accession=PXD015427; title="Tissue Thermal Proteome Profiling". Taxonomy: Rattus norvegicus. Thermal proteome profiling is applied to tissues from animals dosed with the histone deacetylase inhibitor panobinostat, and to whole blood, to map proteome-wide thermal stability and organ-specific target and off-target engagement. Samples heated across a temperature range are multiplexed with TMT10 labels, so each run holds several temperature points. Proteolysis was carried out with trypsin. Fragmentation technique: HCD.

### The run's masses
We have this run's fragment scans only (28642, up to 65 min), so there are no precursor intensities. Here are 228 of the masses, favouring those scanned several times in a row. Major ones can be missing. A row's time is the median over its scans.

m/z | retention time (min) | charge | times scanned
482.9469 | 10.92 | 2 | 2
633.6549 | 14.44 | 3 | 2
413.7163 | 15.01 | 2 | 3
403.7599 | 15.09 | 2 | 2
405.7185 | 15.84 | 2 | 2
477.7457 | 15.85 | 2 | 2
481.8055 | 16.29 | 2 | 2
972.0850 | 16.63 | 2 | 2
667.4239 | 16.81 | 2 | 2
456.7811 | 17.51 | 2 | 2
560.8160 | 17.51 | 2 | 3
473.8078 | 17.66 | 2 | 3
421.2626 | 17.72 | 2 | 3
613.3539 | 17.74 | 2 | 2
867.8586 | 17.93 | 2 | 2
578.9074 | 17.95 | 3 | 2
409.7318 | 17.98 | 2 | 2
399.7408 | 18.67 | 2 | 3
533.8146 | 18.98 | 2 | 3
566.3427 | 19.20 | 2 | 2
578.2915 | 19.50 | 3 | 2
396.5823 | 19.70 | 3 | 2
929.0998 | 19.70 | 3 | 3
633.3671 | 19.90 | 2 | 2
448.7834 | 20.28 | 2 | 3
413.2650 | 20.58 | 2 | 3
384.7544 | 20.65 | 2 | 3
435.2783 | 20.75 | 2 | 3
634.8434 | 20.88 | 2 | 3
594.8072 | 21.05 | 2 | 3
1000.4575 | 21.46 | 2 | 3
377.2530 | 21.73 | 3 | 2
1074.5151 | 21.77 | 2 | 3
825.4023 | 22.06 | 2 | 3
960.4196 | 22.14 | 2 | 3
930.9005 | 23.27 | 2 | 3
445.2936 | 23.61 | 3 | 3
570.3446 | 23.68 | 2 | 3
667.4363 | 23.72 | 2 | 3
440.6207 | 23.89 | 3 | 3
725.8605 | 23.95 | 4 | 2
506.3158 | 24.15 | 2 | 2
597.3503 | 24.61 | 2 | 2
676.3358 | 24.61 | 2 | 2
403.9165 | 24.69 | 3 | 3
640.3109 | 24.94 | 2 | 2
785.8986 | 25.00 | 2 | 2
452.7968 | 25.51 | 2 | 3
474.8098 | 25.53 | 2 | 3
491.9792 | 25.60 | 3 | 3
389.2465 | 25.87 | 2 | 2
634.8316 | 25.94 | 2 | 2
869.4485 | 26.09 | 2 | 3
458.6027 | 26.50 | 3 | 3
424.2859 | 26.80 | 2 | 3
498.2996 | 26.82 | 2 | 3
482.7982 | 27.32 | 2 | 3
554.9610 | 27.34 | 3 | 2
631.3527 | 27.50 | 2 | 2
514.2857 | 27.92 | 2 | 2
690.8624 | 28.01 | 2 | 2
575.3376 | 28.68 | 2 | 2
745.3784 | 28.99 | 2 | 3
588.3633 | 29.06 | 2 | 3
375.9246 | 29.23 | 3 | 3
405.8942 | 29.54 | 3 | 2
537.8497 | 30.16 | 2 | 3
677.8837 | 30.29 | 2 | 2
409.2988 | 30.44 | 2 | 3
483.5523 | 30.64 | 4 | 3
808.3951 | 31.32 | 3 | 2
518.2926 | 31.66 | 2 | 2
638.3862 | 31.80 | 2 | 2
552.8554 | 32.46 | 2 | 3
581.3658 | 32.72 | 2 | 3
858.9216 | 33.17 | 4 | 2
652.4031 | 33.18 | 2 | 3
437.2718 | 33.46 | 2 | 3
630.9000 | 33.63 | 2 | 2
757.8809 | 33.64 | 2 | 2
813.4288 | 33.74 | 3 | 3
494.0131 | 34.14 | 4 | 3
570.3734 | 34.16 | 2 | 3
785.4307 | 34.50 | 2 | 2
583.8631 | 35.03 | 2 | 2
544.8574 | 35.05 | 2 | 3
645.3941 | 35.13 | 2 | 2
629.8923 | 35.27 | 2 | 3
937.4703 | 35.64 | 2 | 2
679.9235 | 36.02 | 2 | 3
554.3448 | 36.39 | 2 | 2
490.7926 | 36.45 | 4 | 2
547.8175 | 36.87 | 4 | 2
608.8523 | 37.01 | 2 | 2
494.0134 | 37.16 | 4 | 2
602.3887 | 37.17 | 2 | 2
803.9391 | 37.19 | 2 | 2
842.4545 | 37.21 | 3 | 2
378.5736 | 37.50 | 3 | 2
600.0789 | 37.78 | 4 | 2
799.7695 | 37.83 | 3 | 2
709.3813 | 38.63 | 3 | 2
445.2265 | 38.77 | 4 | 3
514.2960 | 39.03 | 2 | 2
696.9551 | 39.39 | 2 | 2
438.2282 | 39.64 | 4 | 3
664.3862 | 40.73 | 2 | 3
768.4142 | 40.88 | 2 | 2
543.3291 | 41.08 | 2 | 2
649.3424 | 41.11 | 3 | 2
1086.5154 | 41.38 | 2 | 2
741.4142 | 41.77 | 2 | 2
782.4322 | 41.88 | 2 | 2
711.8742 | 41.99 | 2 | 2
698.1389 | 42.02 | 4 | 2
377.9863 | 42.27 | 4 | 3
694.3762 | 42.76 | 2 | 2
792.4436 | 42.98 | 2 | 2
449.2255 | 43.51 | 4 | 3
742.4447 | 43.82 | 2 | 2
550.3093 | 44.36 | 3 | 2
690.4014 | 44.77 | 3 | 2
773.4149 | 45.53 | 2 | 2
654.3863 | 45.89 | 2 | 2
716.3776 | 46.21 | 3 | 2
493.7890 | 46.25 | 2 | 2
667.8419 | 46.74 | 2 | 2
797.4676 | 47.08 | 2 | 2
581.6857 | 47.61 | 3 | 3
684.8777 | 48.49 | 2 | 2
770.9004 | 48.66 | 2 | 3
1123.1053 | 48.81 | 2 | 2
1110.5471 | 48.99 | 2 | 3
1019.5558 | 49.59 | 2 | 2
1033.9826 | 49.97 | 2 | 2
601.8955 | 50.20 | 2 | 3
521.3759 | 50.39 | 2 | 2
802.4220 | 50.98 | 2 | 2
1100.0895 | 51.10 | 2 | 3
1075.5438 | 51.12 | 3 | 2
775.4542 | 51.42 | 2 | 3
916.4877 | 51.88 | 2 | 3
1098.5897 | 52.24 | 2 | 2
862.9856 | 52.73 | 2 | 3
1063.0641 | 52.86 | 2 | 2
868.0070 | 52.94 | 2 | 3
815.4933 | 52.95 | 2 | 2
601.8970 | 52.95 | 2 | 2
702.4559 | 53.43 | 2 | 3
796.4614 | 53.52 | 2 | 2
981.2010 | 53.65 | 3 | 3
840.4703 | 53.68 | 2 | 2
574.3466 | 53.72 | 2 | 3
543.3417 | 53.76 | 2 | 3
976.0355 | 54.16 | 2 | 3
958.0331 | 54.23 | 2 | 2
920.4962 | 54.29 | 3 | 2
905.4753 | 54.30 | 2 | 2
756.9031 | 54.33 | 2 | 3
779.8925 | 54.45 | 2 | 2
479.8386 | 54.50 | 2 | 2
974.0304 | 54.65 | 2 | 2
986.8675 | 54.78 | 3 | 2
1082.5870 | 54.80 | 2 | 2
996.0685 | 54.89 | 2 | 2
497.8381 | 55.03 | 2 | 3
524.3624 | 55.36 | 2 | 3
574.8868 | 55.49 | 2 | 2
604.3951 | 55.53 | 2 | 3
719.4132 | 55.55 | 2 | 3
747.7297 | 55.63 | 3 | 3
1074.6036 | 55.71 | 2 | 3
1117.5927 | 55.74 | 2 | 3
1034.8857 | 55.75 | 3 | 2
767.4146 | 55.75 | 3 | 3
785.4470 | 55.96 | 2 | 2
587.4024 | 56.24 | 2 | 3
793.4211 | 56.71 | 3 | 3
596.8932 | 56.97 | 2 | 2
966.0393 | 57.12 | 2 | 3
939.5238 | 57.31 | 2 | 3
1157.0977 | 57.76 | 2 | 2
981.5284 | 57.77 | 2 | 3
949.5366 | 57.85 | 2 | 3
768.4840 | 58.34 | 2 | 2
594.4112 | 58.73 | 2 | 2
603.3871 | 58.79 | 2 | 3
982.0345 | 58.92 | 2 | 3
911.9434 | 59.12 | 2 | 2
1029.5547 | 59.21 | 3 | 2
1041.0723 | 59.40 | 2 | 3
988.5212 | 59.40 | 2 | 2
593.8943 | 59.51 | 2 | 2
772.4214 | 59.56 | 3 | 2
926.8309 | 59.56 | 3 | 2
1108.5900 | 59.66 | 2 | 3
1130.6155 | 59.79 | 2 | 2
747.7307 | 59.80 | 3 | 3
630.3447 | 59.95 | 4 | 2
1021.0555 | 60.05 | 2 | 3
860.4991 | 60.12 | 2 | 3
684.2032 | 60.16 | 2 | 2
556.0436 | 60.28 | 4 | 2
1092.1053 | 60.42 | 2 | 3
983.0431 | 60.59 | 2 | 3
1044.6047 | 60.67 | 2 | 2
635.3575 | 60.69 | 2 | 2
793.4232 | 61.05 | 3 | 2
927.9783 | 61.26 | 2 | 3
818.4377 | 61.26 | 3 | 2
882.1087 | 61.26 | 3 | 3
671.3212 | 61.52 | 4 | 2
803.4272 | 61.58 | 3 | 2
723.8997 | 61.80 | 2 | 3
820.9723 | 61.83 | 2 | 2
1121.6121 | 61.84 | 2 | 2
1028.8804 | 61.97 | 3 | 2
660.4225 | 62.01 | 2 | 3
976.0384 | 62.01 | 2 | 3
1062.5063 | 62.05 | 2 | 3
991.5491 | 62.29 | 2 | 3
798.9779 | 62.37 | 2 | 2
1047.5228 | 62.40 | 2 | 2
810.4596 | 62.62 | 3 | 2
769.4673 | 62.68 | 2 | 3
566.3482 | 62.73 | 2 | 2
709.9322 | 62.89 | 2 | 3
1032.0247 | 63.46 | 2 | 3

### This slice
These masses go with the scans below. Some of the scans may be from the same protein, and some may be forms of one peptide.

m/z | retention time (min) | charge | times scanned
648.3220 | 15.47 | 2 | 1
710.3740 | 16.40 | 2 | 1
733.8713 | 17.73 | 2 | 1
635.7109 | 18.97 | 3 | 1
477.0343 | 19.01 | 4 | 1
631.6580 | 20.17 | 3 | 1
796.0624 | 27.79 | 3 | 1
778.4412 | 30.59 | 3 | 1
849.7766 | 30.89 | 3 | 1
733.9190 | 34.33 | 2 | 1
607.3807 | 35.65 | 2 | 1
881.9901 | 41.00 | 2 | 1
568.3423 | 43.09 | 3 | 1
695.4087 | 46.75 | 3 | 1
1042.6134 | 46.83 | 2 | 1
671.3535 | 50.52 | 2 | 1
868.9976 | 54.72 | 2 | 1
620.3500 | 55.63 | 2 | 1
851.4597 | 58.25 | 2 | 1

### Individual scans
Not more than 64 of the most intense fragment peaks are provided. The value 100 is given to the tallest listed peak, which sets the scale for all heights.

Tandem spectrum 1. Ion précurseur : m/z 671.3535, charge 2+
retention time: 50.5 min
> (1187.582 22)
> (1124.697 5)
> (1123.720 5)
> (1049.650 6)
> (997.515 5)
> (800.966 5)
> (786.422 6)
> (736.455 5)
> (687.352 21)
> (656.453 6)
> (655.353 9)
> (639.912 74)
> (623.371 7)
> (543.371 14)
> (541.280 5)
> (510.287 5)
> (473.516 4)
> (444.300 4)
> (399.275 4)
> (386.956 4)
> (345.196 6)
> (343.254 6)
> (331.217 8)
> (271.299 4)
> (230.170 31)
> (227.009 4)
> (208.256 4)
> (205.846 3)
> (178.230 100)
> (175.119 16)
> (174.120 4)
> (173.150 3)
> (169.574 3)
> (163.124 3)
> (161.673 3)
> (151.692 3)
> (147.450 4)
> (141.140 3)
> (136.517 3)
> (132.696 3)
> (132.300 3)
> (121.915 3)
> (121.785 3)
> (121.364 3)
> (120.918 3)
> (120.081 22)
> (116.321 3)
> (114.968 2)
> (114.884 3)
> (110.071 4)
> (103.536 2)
Top candidate: [+229.1629]-DVQDVFSFR, 95%
Source protein: Signal transducer and activator of transcription (Stat2, Q5XI26)
Identified fragments:
175.119	y1
655.353	y5
997.515	y8
345.196	b1
687.352	b4
786.422	b5
120.081	imm. F
230.170	tag ion

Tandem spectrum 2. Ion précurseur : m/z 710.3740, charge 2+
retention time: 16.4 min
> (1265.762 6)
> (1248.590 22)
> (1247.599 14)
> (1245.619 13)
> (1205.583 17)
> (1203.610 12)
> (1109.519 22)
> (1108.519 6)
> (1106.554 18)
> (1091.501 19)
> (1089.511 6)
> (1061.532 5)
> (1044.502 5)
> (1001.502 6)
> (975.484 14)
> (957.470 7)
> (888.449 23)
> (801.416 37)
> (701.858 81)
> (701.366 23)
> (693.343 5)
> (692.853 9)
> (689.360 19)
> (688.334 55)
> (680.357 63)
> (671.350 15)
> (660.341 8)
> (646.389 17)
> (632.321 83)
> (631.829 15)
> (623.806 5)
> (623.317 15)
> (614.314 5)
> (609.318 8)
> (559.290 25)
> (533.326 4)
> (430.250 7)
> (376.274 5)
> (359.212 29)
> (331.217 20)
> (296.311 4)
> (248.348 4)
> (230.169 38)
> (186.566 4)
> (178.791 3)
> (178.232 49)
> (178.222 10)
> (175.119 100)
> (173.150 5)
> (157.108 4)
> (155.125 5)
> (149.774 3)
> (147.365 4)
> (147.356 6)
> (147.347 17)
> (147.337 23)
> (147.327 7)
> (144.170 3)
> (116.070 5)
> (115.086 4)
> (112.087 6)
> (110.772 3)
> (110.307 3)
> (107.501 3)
Top candidate: [+229.1629]-EAEEISSNRR, 99%
Source protein: Conserved oligomeric Golgi complex subunit 8 (Cog8, A6IYY8)
Identified fragments:
175.119	y1
331.217	y2
1061.532	y9
359.212	b1
430.250	b2
559.290	b3
688.334	b4
801.416	b5
888.449	b6
975.484	b7
1089.511	b8
1245.619	b9
623.317	b9²⁺
157.108	y1-H2O
1044.502	y9-NH3
957.470	b7-H2O
614.314	b9-H2O²⁺
660.341	a4
701.366	precursor-H2O²⁺
701.858	precursor-NH3²⁺
112.087	imm. R-NH3
230.169	tag ion

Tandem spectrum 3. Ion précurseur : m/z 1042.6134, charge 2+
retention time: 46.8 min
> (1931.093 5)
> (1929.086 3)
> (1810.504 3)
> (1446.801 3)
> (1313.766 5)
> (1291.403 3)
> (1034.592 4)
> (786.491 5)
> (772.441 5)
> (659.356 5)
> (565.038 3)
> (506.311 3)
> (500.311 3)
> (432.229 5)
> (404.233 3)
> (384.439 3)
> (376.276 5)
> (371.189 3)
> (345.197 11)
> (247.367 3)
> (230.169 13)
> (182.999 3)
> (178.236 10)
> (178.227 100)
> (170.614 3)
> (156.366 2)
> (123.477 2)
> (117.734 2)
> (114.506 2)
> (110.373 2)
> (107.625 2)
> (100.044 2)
Top candidate: [+229.1629]-DSINILAEGRPALEK[+229.1629], 99%
Source protein: Phosphoribosylformylglycinamidine synthase (Pfas, D4AB17)
Identified fragments:
376.276	y1
786.491	y5
500.311	y7²⁺
345.197	b1
432.229	b2
659.356	b4
772.441	b5
404.233	a2
230.169	tag ion

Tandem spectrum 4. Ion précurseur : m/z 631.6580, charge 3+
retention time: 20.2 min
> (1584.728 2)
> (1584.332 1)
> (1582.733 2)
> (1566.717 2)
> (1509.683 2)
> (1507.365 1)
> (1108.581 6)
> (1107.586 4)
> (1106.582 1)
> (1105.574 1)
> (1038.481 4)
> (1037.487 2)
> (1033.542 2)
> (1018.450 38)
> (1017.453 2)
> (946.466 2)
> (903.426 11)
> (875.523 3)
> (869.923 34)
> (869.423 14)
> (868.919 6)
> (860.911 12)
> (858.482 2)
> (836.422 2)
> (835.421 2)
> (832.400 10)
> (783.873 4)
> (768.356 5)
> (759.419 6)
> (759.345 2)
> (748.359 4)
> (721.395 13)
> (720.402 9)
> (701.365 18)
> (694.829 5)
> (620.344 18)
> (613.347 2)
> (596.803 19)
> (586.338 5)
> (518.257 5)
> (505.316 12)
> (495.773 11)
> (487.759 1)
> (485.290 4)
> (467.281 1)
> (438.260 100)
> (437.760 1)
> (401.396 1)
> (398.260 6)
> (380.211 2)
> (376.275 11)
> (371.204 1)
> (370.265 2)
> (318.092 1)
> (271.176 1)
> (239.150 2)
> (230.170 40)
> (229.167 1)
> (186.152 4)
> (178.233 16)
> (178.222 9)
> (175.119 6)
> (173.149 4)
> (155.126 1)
Top candidate: [+229.1629]-PASTDSDDVRDEK[+229.1629], 99%
Source protein: Glucose-6-phosphate 1-dehydrogenase (G6pdx, P05370)
Identified fragments:
376.275	y1
505.316	y2
620.344	y3
438.260	y5²⁺
495.773	y6²⁺
1105.574	y7
596.803	y8²⁺
748.359	y11²⁺
783.873	y12²⁺
398.260	b2
485.290	b3
586.338	b4
701.365	b5
903.426	b7
1018.450	b8
694.829	b11²⁺
759.345	b12²⁺
759.419	y4-NH3
380.211	y4-NH3²⁺
858.482	y5-NH3
467.281	b3-H2O
370.265	a2
318.092	int DSD
371.204	int DVR
230.170	tag ion
1106.582	y7 13C

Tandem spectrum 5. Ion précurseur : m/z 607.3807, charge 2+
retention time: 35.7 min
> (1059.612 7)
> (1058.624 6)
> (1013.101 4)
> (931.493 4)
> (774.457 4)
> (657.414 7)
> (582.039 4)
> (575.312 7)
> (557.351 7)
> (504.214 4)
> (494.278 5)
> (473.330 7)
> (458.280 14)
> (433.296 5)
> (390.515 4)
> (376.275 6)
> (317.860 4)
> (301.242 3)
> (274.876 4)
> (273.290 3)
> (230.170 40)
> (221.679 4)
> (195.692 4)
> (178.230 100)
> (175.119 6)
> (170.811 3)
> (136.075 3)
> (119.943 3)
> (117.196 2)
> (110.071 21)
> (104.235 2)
Top candidate: [+229.1629]-VEVPSPK[+229.1629], 95%
Source protein: Enkurin, TRPC channel interacting protein (Enkur, A0ABK0LXP7)
Identified fragments:
376.275	y1
473.330	y2
657.414	y4
458.280	b2
557.351	b3
301.242	a1
230.170	tag ion

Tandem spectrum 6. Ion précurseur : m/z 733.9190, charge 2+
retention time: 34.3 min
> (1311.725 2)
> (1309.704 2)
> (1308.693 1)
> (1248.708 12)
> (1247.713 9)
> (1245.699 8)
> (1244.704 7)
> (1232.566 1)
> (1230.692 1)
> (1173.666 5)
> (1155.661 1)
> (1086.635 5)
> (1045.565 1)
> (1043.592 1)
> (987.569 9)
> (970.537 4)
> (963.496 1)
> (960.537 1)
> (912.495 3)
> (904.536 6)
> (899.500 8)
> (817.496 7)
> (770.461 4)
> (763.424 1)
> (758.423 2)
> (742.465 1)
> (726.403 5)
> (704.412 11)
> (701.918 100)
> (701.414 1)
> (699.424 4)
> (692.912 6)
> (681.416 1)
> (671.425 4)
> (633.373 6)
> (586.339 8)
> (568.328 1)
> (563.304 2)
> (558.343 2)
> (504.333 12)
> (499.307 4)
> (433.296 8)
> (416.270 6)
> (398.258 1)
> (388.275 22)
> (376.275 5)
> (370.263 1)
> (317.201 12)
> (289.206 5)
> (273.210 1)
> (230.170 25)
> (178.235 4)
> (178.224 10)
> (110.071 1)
Top candidate: [+229.1629]-SVM[+15.9949]SLAEAGK[+229.1629], 99%
Source protein: Calretinin (Calb2, P47728)
Identified fragments:
376.275	y1
433.296	y2
504.333	y3
633.373	y4
704.412	y5
817.496	y6
904.536	y7
317.201	b1
416.270	b2
563.304	b3
763.424	b5
963.496	b7
987.569	y8-CH4SO
1086.635	y9-CH4SO
398.258	b2-H2O
499.307	b3-CH4SO
586.339	b4-CH4SO
699.424	b5-CH4SO
770.461	b6-CH4SO
899.500	b7-CH4SO
970.537	b8-CH4SO
289.206	a1
388.275	a2
701.918	precursor-CH4SO²⁺
230.170	tag ion

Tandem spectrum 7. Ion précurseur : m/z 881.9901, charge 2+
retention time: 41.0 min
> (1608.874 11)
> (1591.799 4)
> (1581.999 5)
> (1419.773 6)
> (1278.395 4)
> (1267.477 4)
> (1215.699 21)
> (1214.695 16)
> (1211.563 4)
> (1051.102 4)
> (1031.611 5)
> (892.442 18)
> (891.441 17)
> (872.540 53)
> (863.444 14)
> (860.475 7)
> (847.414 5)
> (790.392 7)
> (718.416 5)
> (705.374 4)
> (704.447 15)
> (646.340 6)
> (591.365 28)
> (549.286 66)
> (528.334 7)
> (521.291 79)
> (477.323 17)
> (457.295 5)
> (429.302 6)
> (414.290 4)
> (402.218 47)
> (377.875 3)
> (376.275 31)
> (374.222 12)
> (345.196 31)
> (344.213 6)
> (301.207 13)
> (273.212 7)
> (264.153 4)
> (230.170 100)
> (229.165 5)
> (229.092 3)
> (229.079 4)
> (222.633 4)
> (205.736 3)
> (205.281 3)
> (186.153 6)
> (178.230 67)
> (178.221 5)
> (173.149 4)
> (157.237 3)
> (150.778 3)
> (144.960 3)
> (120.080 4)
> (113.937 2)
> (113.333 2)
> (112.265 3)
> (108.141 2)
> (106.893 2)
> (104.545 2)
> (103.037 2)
Top candidate: [+229.1629]-DGFPSGTPALNTK[+229.1629], 99%
Source protein: Serine/threonine-protein kinase PAK 2 (Pak2, Q64303)
Identified fragments:
376.275	y1
477.323	y2
591.365	y3
704.447	y4
872.540	y6
1214.695	y10
345.196	b1
402.218	b2
549.286	b3
646.340	b4
790.392	b6
891.441	b7
374.222	a2
521.291	a3
863.444	a7
120.080	imm. F
230.170	tag ion
892.442	b7 13C
1215.699	y10 13C

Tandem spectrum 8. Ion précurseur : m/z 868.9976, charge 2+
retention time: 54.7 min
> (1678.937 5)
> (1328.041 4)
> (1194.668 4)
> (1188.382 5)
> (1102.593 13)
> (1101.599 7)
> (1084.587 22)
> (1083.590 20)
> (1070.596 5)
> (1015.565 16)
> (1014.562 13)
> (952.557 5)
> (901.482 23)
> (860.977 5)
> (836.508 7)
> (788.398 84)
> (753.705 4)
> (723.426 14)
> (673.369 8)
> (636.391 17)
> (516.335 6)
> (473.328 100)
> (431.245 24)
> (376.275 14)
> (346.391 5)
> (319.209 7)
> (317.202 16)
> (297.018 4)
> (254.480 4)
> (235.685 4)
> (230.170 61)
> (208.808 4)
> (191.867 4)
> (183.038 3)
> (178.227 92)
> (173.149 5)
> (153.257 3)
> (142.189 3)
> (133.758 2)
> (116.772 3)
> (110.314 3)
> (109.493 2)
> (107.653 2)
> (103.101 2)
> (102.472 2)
Top candidate: [+229.1629]-SNLEDILSYPK[+229.1629], 99%
Source protein: Plasma protease C1 inhibitor (Serping1, Q6P734)
Identified fragments:
376.275	y1
473.328	y2
636.391	y3
723.426	y4
836.508	y5
317.202	b1
431.245	b2
673.369	b4
788.398	b5
901.482	b6
1014.562	b7
1101.599	b8
1083.590	b8-H2O
516.335	a3
230.170	tag ion
1015.565	b7 13C
1084.587	b8-H2O 13C

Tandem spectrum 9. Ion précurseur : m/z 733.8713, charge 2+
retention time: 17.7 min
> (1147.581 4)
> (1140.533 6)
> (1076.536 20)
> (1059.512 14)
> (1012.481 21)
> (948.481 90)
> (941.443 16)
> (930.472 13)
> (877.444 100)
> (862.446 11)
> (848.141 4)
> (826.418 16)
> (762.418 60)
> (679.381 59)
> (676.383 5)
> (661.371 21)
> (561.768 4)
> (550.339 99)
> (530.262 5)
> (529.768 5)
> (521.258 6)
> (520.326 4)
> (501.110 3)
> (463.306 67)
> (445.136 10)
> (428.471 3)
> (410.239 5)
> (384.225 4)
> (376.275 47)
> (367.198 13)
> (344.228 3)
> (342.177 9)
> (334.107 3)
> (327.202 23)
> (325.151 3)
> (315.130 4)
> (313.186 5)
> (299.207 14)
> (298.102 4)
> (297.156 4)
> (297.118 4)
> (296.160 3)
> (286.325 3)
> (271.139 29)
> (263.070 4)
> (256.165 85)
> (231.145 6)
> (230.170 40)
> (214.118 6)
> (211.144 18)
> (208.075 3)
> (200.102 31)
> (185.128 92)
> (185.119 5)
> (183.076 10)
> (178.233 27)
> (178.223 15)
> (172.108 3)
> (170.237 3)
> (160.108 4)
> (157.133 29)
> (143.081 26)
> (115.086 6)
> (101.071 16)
Top candidate: LAAAQADM[+15.9949]ESSK[+229.1629], 99%
Source protein: Guanylate kinase (Guk1, A6HEY0)
Identified fragments:
376.275	y1
463.306	y2
550.339	y3
679.381	y4
826.418	y5
941.443	y6
1012.481	y7
1140.533	y8
185.128	b2
256.165	b3
327.202	b4
661.371	y4-H2O
762.418	y5-CH4SO
877.444	y6-CH4SO
948.481	y7-CH4SO
1076.536	y8-CH4SO
561.768	y8-H2O²⁺
1147.581	y9-CH4SO
157.133	a2
299.207	a4
115.086	int AA-CO
143.081	int AA
172.108	int AQ-CO
200.102	int AQ
214.118	int AAA
263.070	int DM[+15.9949]
271.139	int AAQ
315.130	int QAD
334.107	int ADM[+15.9949]
342.177	int AAAQ
101.071	imm. Q
230.170	tag ion

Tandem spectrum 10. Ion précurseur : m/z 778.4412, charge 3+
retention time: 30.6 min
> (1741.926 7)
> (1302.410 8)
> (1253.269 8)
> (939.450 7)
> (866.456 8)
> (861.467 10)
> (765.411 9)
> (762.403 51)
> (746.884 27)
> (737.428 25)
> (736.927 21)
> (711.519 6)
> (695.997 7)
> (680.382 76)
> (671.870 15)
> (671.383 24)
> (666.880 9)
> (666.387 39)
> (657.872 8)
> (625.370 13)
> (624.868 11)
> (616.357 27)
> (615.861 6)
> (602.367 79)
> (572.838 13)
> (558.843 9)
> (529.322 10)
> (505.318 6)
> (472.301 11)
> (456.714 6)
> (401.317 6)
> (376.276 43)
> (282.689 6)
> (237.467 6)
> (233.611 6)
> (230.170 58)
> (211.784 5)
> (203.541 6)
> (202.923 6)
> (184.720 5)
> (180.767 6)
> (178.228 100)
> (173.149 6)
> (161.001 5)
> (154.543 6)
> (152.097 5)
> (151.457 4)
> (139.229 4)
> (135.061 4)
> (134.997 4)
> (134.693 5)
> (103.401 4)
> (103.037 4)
Top candidate: [+229.1629]-K[+229.1629]VQENSSQLVC[+57.0215]PEK[+229.1629], 99%
Source protein: tRNA N(3)-cytidine methyltransferase (Mettl2, A6HJX3)
Identified fragments:
376.276	y1
505.318	y2
602.367	y3
762.403	y4
861.467	y5
472.301	b4²⁺
529.322	b5²⁺
572.838	b6²⁺
616.357	b7²⁺
680.382	b8²⁺
736.927	b9²⁺
671.383	b8-H2O²⁺
671.870	b8-NH3²⁺
230.170	tag ion
737.428	b9²⁺ 13C

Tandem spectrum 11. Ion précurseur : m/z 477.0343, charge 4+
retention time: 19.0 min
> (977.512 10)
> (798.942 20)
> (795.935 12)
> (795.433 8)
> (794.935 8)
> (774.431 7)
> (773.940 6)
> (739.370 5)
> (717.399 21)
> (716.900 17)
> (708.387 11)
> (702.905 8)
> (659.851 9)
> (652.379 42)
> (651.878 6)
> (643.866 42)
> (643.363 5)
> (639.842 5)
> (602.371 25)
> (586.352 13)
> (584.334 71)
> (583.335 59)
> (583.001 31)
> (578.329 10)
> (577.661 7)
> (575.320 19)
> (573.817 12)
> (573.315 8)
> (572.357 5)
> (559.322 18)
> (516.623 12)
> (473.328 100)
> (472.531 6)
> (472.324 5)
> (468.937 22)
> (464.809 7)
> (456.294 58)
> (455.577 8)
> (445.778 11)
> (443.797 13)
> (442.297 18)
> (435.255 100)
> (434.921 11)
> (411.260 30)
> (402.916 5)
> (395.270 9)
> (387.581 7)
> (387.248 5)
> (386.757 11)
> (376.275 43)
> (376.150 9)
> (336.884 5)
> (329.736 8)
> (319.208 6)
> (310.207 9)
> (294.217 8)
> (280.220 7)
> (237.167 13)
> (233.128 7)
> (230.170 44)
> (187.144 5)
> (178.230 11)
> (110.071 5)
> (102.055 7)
Top candidate: [+229.1629]-K[+229.1629]ANRPYDEPK[+229.1629], 99%
Source protein: Calretinin (Calb2, P47728)
Identified fragments:
376.275	y1
473.328	y2
237.167	y2²⁺
602.371	y3
717.399	y4
977.512	y6
659.851	y9²⁺
294.217	b1²⁺
329.736	b2²⁺
386.757	b3²⁺
464.809	b4²⁺
310.207	b4³⁺
652.379	b7²⁺
435.255	b7³⁺
716.900	b8²⁺
586.352	b6-NH3²⁺
643.866	b7-NH3²⁺
708.387	b8-NH3²⁺
472.531	precursor-H2O⁴⁺
376.150	int PYD
102.055	imm. E
230.170	tag ion

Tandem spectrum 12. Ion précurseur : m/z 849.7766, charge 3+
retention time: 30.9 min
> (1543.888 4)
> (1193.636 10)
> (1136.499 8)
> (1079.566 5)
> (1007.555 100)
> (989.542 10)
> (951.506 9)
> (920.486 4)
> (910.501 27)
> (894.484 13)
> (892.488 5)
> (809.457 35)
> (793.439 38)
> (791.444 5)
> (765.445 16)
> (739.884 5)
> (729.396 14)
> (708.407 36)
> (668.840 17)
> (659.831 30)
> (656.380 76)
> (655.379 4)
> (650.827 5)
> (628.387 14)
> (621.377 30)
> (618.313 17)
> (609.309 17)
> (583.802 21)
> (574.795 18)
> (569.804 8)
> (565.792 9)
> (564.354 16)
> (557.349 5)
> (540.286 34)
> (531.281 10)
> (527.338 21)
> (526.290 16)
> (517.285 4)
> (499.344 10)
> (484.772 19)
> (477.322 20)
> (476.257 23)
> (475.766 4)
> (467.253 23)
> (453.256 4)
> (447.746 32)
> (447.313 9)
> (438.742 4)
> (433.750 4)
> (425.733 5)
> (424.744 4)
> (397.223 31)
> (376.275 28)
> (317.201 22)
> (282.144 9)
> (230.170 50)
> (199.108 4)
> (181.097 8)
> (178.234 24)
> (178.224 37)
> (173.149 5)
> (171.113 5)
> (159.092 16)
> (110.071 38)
Top candidate: [+229.1629]-SPIEHTGQSSTWPTTSGSTK[+229.1629], 99%
Source protein: Plasma protease C1 inhibitor (Serping1, Q6P734)
Identified fragments:
376.275	y1
477.322	y2
564.354	y3
621.377	y4
708.407	y5
809.457	y6
910.501	y7
1007.555	y8
1193.636	y9
317.201	b1
527.338	b3
656.380	b4
793.439	b5
397.223	b5²⁺
894.484	b6
447.746	b6²⁺
951.506	b7
476.257	b7²⁺
1079.566	b8
540.286	b8²⁺
583.802	b9²⁺
791.444	y6-H2O
892.488	y7-H2O
989.542	y8-H2O
438.742	b6-H2O²⁺
467.253	b7-H2O²⁺
531.281	b8-H2O²⁺
574.795	b9-H2O²⁺
618.313	b10-H2O²⁺
668.840	b11-H2O²⁺
499.344	a3
628.387	a4
765.445	a5
171.113	int PT-CO
181.097	int PT-H2O
199.108	int PT
110.071	imm. H
159.092	imm. W
230.170	tag ion

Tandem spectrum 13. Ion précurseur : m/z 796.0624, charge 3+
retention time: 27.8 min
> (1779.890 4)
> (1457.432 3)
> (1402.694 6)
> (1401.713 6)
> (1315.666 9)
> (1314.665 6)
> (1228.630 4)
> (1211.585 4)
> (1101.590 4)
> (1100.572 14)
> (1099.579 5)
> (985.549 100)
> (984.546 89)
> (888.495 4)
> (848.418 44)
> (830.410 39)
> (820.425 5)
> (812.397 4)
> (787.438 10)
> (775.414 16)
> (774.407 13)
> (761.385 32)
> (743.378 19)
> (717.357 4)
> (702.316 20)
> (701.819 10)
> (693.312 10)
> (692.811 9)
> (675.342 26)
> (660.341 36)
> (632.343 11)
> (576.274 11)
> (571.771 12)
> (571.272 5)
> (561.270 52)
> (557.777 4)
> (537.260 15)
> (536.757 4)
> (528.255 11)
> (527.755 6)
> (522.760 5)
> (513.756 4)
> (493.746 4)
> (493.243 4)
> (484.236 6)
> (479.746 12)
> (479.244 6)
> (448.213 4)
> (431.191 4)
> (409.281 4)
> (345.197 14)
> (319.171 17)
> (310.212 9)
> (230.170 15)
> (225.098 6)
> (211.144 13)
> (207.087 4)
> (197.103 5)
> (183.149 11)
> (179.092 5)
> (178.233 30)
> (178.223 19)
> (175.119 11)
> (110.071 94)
Top candidate: [+229.1629]-DSEVTSHSSQDPLVVQEGSR, 99%
Source protein: Plasma protease C1 inhibitor (Serping1, Q6P734)
Identified fragments:
175.119	y1
319.171	y3
448.213	y4
576.274	y5
675.342	y6
774.407	y7
984.546	y9
1099.579	y10
1314.665	y12
345.197	b1
561.270	b3
660.341	b4
761.385	b5
848.418	b6
493.243	b7²⁺
536.757	b8²⁺
701.819	b11²⁺
431.191	y4-NH3
743.378	b5-H2O
830.410	b6-H2O
484.236	b7-H2O²⁺
527.755	b8-H2O²⁺
571.272	b9-H2O²⁺
692.811	b11-H2O²⁺
693.312	b11-NH3²⁺
632.343	a4
820.425	a6
183.149	int PL-CO
197.103	int SH-CO
207.087	int SH-H2O
211.144	int PL
225.098	int SH
310.212	int PLV
409.281	int PLVV
110.071	imm. H
230.170	tag ion
493.746	b7²⁺ 13C
985.549	y9 13C

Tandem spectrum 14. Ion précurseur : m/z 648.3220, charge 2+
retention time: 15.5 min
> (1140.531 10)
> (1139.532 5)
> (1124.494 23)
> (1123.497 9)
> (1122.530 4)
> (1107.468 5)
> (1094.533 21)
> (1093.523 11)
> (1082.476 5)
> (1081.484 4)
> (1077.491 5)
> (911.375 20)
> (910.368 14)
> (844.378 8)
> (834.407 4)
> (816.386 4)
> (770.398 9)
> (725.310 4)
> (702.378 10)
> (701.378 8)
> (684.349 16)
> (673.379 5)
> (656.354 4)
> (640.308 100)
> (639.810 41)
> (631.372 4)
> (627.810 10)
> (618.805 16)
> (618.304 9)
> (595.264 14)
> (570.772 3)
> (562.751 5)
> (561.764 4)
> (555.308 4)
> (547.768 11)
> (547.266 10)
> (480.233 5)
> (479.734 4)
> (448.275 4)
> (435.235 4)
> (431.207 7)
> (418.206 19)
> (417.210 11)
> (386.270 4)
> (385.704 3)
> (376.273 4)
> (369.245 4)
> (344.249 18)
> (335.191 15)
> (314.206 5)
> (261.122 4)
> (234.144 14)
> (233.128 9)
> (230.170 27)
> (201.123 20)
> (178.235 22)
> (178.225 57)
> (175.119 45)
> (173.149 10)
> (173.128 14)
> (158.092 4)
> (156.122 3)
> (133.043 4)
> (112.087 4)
Top candidate: [+229.1629]-RGEEC[+57.0215]PYR, 95%
Source protein: Pre-mRNA-splicing factor RBM22 (Rbm22, Q4V7D7)
Identified fragments:
175.119	y1
435.235	y3
595.264	y4
910.368	y7
386.270	b1
701.378	b4
431.207	b5²⁺
479.734	b6²⁺
158.092	y1-NH3
418.206	y3-NH3
555.308	b3-NH3
684.349	b4-NH3
844.378	b5-NH3
673.379	a4
639.810	precursor-NH3²⁺
112.087	imm. R-NH3
133.043	imm. C(cam)
230.170	tag ion
480.233	b6²⁺ 13C

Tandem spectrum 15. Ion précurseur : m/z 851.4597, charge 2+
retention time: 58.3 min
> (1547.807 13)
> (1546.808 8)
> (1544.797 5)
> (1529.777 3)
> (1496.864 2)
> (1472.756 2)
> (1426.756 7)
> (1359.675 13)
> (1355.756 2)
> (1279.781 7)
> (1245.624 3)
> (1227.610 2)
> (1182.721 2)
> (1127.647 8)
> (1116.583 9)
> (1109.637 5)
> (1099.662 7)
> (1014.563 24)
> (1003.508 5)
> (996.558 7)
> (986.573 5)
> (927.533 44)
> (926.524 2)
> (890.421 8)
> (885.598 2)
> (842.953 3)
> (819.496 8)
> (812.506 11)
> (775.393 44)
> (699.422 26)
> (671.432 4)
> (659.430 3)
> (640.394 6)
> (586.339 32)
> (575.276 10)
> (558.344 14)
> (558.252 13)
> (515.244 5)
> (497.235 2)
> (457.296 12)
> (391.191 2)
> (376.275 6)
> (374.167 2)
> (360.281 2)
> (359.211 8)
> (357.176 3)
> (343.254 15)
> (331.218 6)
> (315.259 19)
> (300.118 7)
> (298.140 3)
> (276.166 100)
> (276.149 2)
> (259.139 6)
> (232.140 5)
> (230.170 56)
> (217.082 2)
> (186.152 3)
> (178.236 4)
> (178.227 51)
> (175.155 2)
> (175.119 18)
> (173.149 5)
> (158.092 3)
Top candidate: [+229.1629]-INELLDSLPSDTR, 90%
Source protein: Plasma protease C1 inhibitor (Serping1, Q6P734)
Identified fragments:
175.119	y1
276.166	y2
391.191	y3
575.276	y5
775.393	y7
890.421	y8
1003.508	y9
1116.583	y10
1245.624	y11
1359.675	y12
343.254	b1
457.296	b2
586.339	b3
699.422	b4
812.506	b5
927.533	b6
1014.563	b7
1127.647	b8
1426.756	b11
158.092	y1-NH3
259.139	y2-NH3
374.167	y3-NH3
558.252	y5-NH3
1227.610	y11-H2O
996.558	b7-H2O
1109.637	b8-H2O
315.259	a1
558.344	a3
671.432	a4
986.573	a7
842.953	precursor-NH3²⁺
217.082	int DT
300.118	int PSD
357.176	int NEL
230.170	tag ion

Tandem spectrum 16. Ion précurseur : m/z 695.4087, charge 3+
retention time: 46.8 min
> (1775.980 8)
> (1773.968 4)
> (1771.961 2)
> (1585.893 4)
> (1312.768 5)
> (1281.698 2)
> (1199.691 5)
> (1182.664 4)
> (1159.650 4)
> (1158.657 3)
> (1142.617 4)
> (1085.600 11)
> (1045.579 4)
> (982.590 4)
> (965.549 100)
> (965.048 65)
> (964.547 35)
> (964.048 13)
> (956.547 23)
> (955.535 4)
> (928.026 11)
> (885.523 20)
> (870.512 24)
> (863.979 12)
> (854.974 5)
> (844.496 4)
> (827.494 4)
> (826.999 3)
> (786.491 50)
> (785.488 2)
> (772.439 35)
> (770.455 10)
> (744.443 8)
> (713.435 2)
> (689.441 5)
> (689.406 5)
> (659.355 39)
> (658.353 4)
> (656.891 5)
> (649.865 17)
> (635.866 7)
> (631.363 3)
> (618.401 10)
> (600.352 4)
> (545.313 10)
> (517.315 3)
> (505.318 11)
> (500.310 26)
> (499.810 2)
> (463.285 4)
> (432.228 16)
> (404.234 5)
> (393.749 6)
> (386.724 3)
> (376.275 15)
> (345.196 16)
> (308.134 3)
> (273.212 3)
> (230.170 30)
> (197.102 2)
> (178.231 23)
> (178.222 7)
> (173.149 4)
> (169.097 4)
Same neutral mass as scan 3, at another charge and at about the same time. Shared peaks include that scan's b1, b2, b4, b5, y1, y5 and y7²⁺.
Top candidate: [+229.1629]-DSINILAEGRPALEK[+229.1629], 99%
Source protein: Phosphoribosylformylglycinamidine synthase (Pfas, D4AB17)
Identified fragments:
376.275	y1
505.318	y2
618.401	y3
689.441	y4
786.491	y5
393.749	y5²⁺
500.310	y7²⁺
1199.691	y9
600.352	y9²⁺
1312.768	y10
656.891	y10²⁺
713.435	y11²⁺
770.455	y12²⁺
826.999	y13²⁺
870.512	y14²⁺
345.196	b1
432.228	b2
545.313	b3
659.355	b4
772.439	b5
885.523	b6
1085.600	b8
1142.617	b9
649.865	b10²⁺
854.974	b14²⁺
463.285	y6-NH3²⁺
982.590	y7-NH3
1182.664	y9-NH3
1281.698	b10-NH3
404.234	a2
517.315	a3
631.363	a4
744.443	a5
689.406	precursor-H2O³⁺
169.097	int PA
230.170	tag ion
827.494	y13²⁺ 13C

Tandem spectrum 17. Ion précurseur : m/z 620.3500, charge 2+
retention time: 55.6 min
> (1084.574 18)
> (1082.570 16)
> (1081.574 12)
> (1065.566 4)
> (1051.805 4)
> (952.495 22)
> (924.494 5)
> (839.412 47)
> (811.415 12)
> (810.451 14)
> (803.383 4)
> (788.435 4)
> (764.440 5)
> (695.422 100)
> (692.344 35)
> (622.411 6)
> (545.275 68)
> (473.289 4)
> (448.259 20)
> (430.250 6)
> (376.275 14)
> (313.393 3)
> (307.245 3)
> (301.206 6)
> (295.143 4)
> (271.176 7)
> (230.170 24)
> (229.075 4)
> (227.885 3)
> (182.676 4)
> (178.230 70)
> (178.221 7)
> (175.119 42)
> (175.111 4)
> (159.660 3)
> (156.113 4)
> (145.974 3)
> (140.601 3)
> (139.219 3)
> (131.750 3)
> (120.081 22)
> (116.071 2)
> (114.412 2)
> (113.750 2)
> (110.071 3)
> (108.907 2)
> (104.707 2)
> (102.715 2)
Top candidate: [+229.1629]-AEN[+0.9840]FFILR, 99%
Source protein: Actin related protein 2/3 complex, subunit 4 (Arpc4, A0ABZ3NNN1)
Identified fragments:
175.119	y1
695.422	y5
810.451	y6
301.206	b1
430.250	b2
545.275	b3
692.344	b4
839.412	b5
952.495	b6
271.176	y2-NH3
811.415	a5
295.143	int FF
120.081	imm. F
230.170	tag ion

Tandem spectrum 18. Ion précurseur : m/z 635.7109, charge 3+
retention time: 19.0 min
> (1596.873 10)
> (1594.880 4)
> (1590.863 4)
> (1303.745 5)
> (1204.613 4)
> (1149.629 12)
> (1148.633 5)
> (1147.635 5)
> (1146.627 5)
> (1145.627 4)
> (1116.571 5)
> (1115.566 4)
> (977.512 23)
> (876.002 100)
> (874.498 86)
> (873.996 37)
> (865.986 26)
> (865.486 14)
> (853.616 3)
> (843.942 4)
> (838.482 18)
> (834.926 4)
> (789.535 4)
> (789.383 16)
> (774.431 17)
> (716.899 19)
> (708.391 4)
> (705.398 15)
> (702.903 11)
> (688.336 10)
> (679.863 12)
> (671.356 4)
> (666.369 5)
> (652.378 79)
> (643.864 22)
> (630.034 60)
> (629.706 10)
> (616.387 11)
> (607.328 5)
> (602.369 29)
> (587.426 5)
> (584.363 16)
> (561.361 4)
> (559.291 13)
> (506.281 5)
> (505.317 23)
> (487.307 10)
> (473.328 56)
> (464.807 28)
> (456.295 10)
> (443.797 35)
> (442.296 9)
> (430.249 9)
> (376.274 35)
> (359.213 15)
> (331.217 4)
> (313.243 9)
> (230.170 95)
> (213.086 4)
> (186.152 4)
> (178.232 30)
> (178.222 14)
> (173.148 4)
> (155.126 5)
Same neutral mass as scan 11, in a different charge state and at about the same time. Shared peaks include that scan's b4²⁺, b7²⁺, b8²⁺, y1, y2, y3 and y6.
Top candidate: [+229.1629]-K[+229.1629]ANRPYDEPK[+229.1629], 99%
Source protein: Calretinin (Calb2, P47728)
Identified fragments:
376.274	y1
473.328	y2
602.369	y3
977.512	y6
587.426	b1
464.807	b4²⁺
1303.745	b7
652.378	b7²⁺
716.899	b8²⁺
584.363	y3-H2O
643.864	b7-NH3²⁺
708.391	b8-NH3²⁺
629.706	precursor-H2O³⁺
630.034	precursor-NH3³⁺
230.170	tag ion

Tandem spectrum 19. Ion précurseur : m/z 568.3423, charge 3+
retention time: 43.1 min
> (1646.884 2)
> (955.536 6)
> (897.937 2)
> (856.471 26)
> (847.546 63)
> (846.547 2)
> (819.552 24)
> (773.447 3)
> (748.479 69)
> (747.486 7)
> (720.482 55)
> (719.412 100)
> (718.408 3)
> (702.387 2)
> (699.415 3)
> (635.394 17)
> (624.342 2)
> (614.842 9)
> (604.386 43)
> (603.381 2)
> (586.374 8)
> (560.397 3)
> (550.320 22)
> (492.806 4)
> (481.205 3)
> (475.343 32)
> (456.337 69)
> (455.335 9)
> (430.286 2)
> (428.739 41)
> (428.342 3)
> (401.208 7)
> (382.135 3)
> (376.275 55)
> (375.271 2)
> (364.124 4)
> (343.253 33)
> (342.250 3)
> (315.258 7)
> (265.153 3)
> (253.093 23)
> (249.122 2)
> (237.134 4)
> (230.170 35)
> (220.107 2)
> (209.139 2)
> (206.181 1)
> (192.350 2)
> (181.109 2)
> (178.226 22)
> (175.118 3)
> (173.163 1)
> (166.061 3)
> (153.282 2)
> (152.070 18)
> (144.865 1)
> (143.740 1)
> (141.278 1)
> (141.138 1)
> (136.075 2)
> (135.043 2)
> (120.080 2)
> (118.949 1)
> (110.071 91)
Top candidate: unassigned

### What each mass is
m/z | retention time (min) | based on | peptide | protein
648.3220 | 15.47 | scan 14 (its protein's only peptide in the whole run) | [+229.1629]-RGEEC[+57.0215]PYR | Rbm22 (rests on one peptide)
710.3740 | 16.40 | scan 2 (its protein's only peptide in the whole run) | [+229.1629]-EAEEISSNRR | Cog8 (rests on one peptide)
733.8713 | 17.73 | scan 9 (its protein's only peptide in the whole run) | LAAAQADM[+15.9949]ESSK[+229.1629] | Guk1 (rests on one peptide)
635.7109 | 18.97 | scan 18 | [+229.1629]-K[+229.1629]ANRPYDEPK[+229.1629] | Calb2
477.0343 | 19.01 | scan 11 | [+229.1629]-K[+229.1629]ANRPYDEPK[+229.1629] | Calb2
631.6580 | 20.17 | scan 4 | [+229.1629]-PASTDSDDVRDEK[+229.1629] | G6pdx
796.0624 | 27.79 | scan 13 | [+229.1629]-DSEVTSHSSQDPLVVQEGSR | Serping1
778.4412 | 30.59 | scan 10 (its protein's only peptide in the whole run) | [+229.1629]-K[+229.1629]VQENSSQLVC[+57.0215]PEK[+229.1629] | Mettl2 (rests on one peptide)
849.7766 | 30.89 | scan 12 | [+229.1629]-SPIEHTGQSSTWPTTSGSTK[+229.1629] | Serping1
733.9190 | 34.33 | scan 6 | [+229.1629]-SVM[+15.9949]SLAEAGK[+229.1629] | Calb2
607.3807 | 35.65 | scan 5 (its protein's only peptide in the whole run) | [+229.1629]-VEVPSPK[+229.1629] | Enkur (rests on one peptide)
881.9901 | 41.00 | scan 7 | [+229.1629]-DGFPSGTPALNTK[+229.1629] | Pak2
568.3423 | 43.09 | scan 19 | no label | -
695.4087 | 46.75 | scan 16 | [+229.1629]-DSINILAEGRPALEK[+229.1629] | Pfas
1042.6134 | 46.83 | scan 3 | [+229.1629]-DSINILAEGRPALEK[+229.1629] | Pfas
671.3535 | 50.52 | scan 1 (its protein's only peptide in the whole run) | [+229.1629]-DVQDVFSFR | Stat2 (rests on one peptide)
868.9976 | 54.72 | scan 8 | [+229.1629]-SNLEDILSYPK[+229.1629] | Serping1
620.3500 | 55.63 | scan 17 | [+229.1629]-AEN[+0.9840]FFILR | Arpc4
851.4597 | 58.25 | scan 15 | [+229.1629]-INELLDSLPSDTR | Serping1

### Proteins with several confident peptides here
- Scans 6, 11 and 18: 2 peptides of Calretinin (Calb2, P47728). These scans cover residues 142-151 and 246-255 of its 271 residues.
- Scans 8, 12, 13 and 15: 4 peptides of Plasma protease C1 inhibitor (Serping1, Q6P734). These scans cover residues 23-42, 53-72, 196-206 and 279-291 of its 504 residues.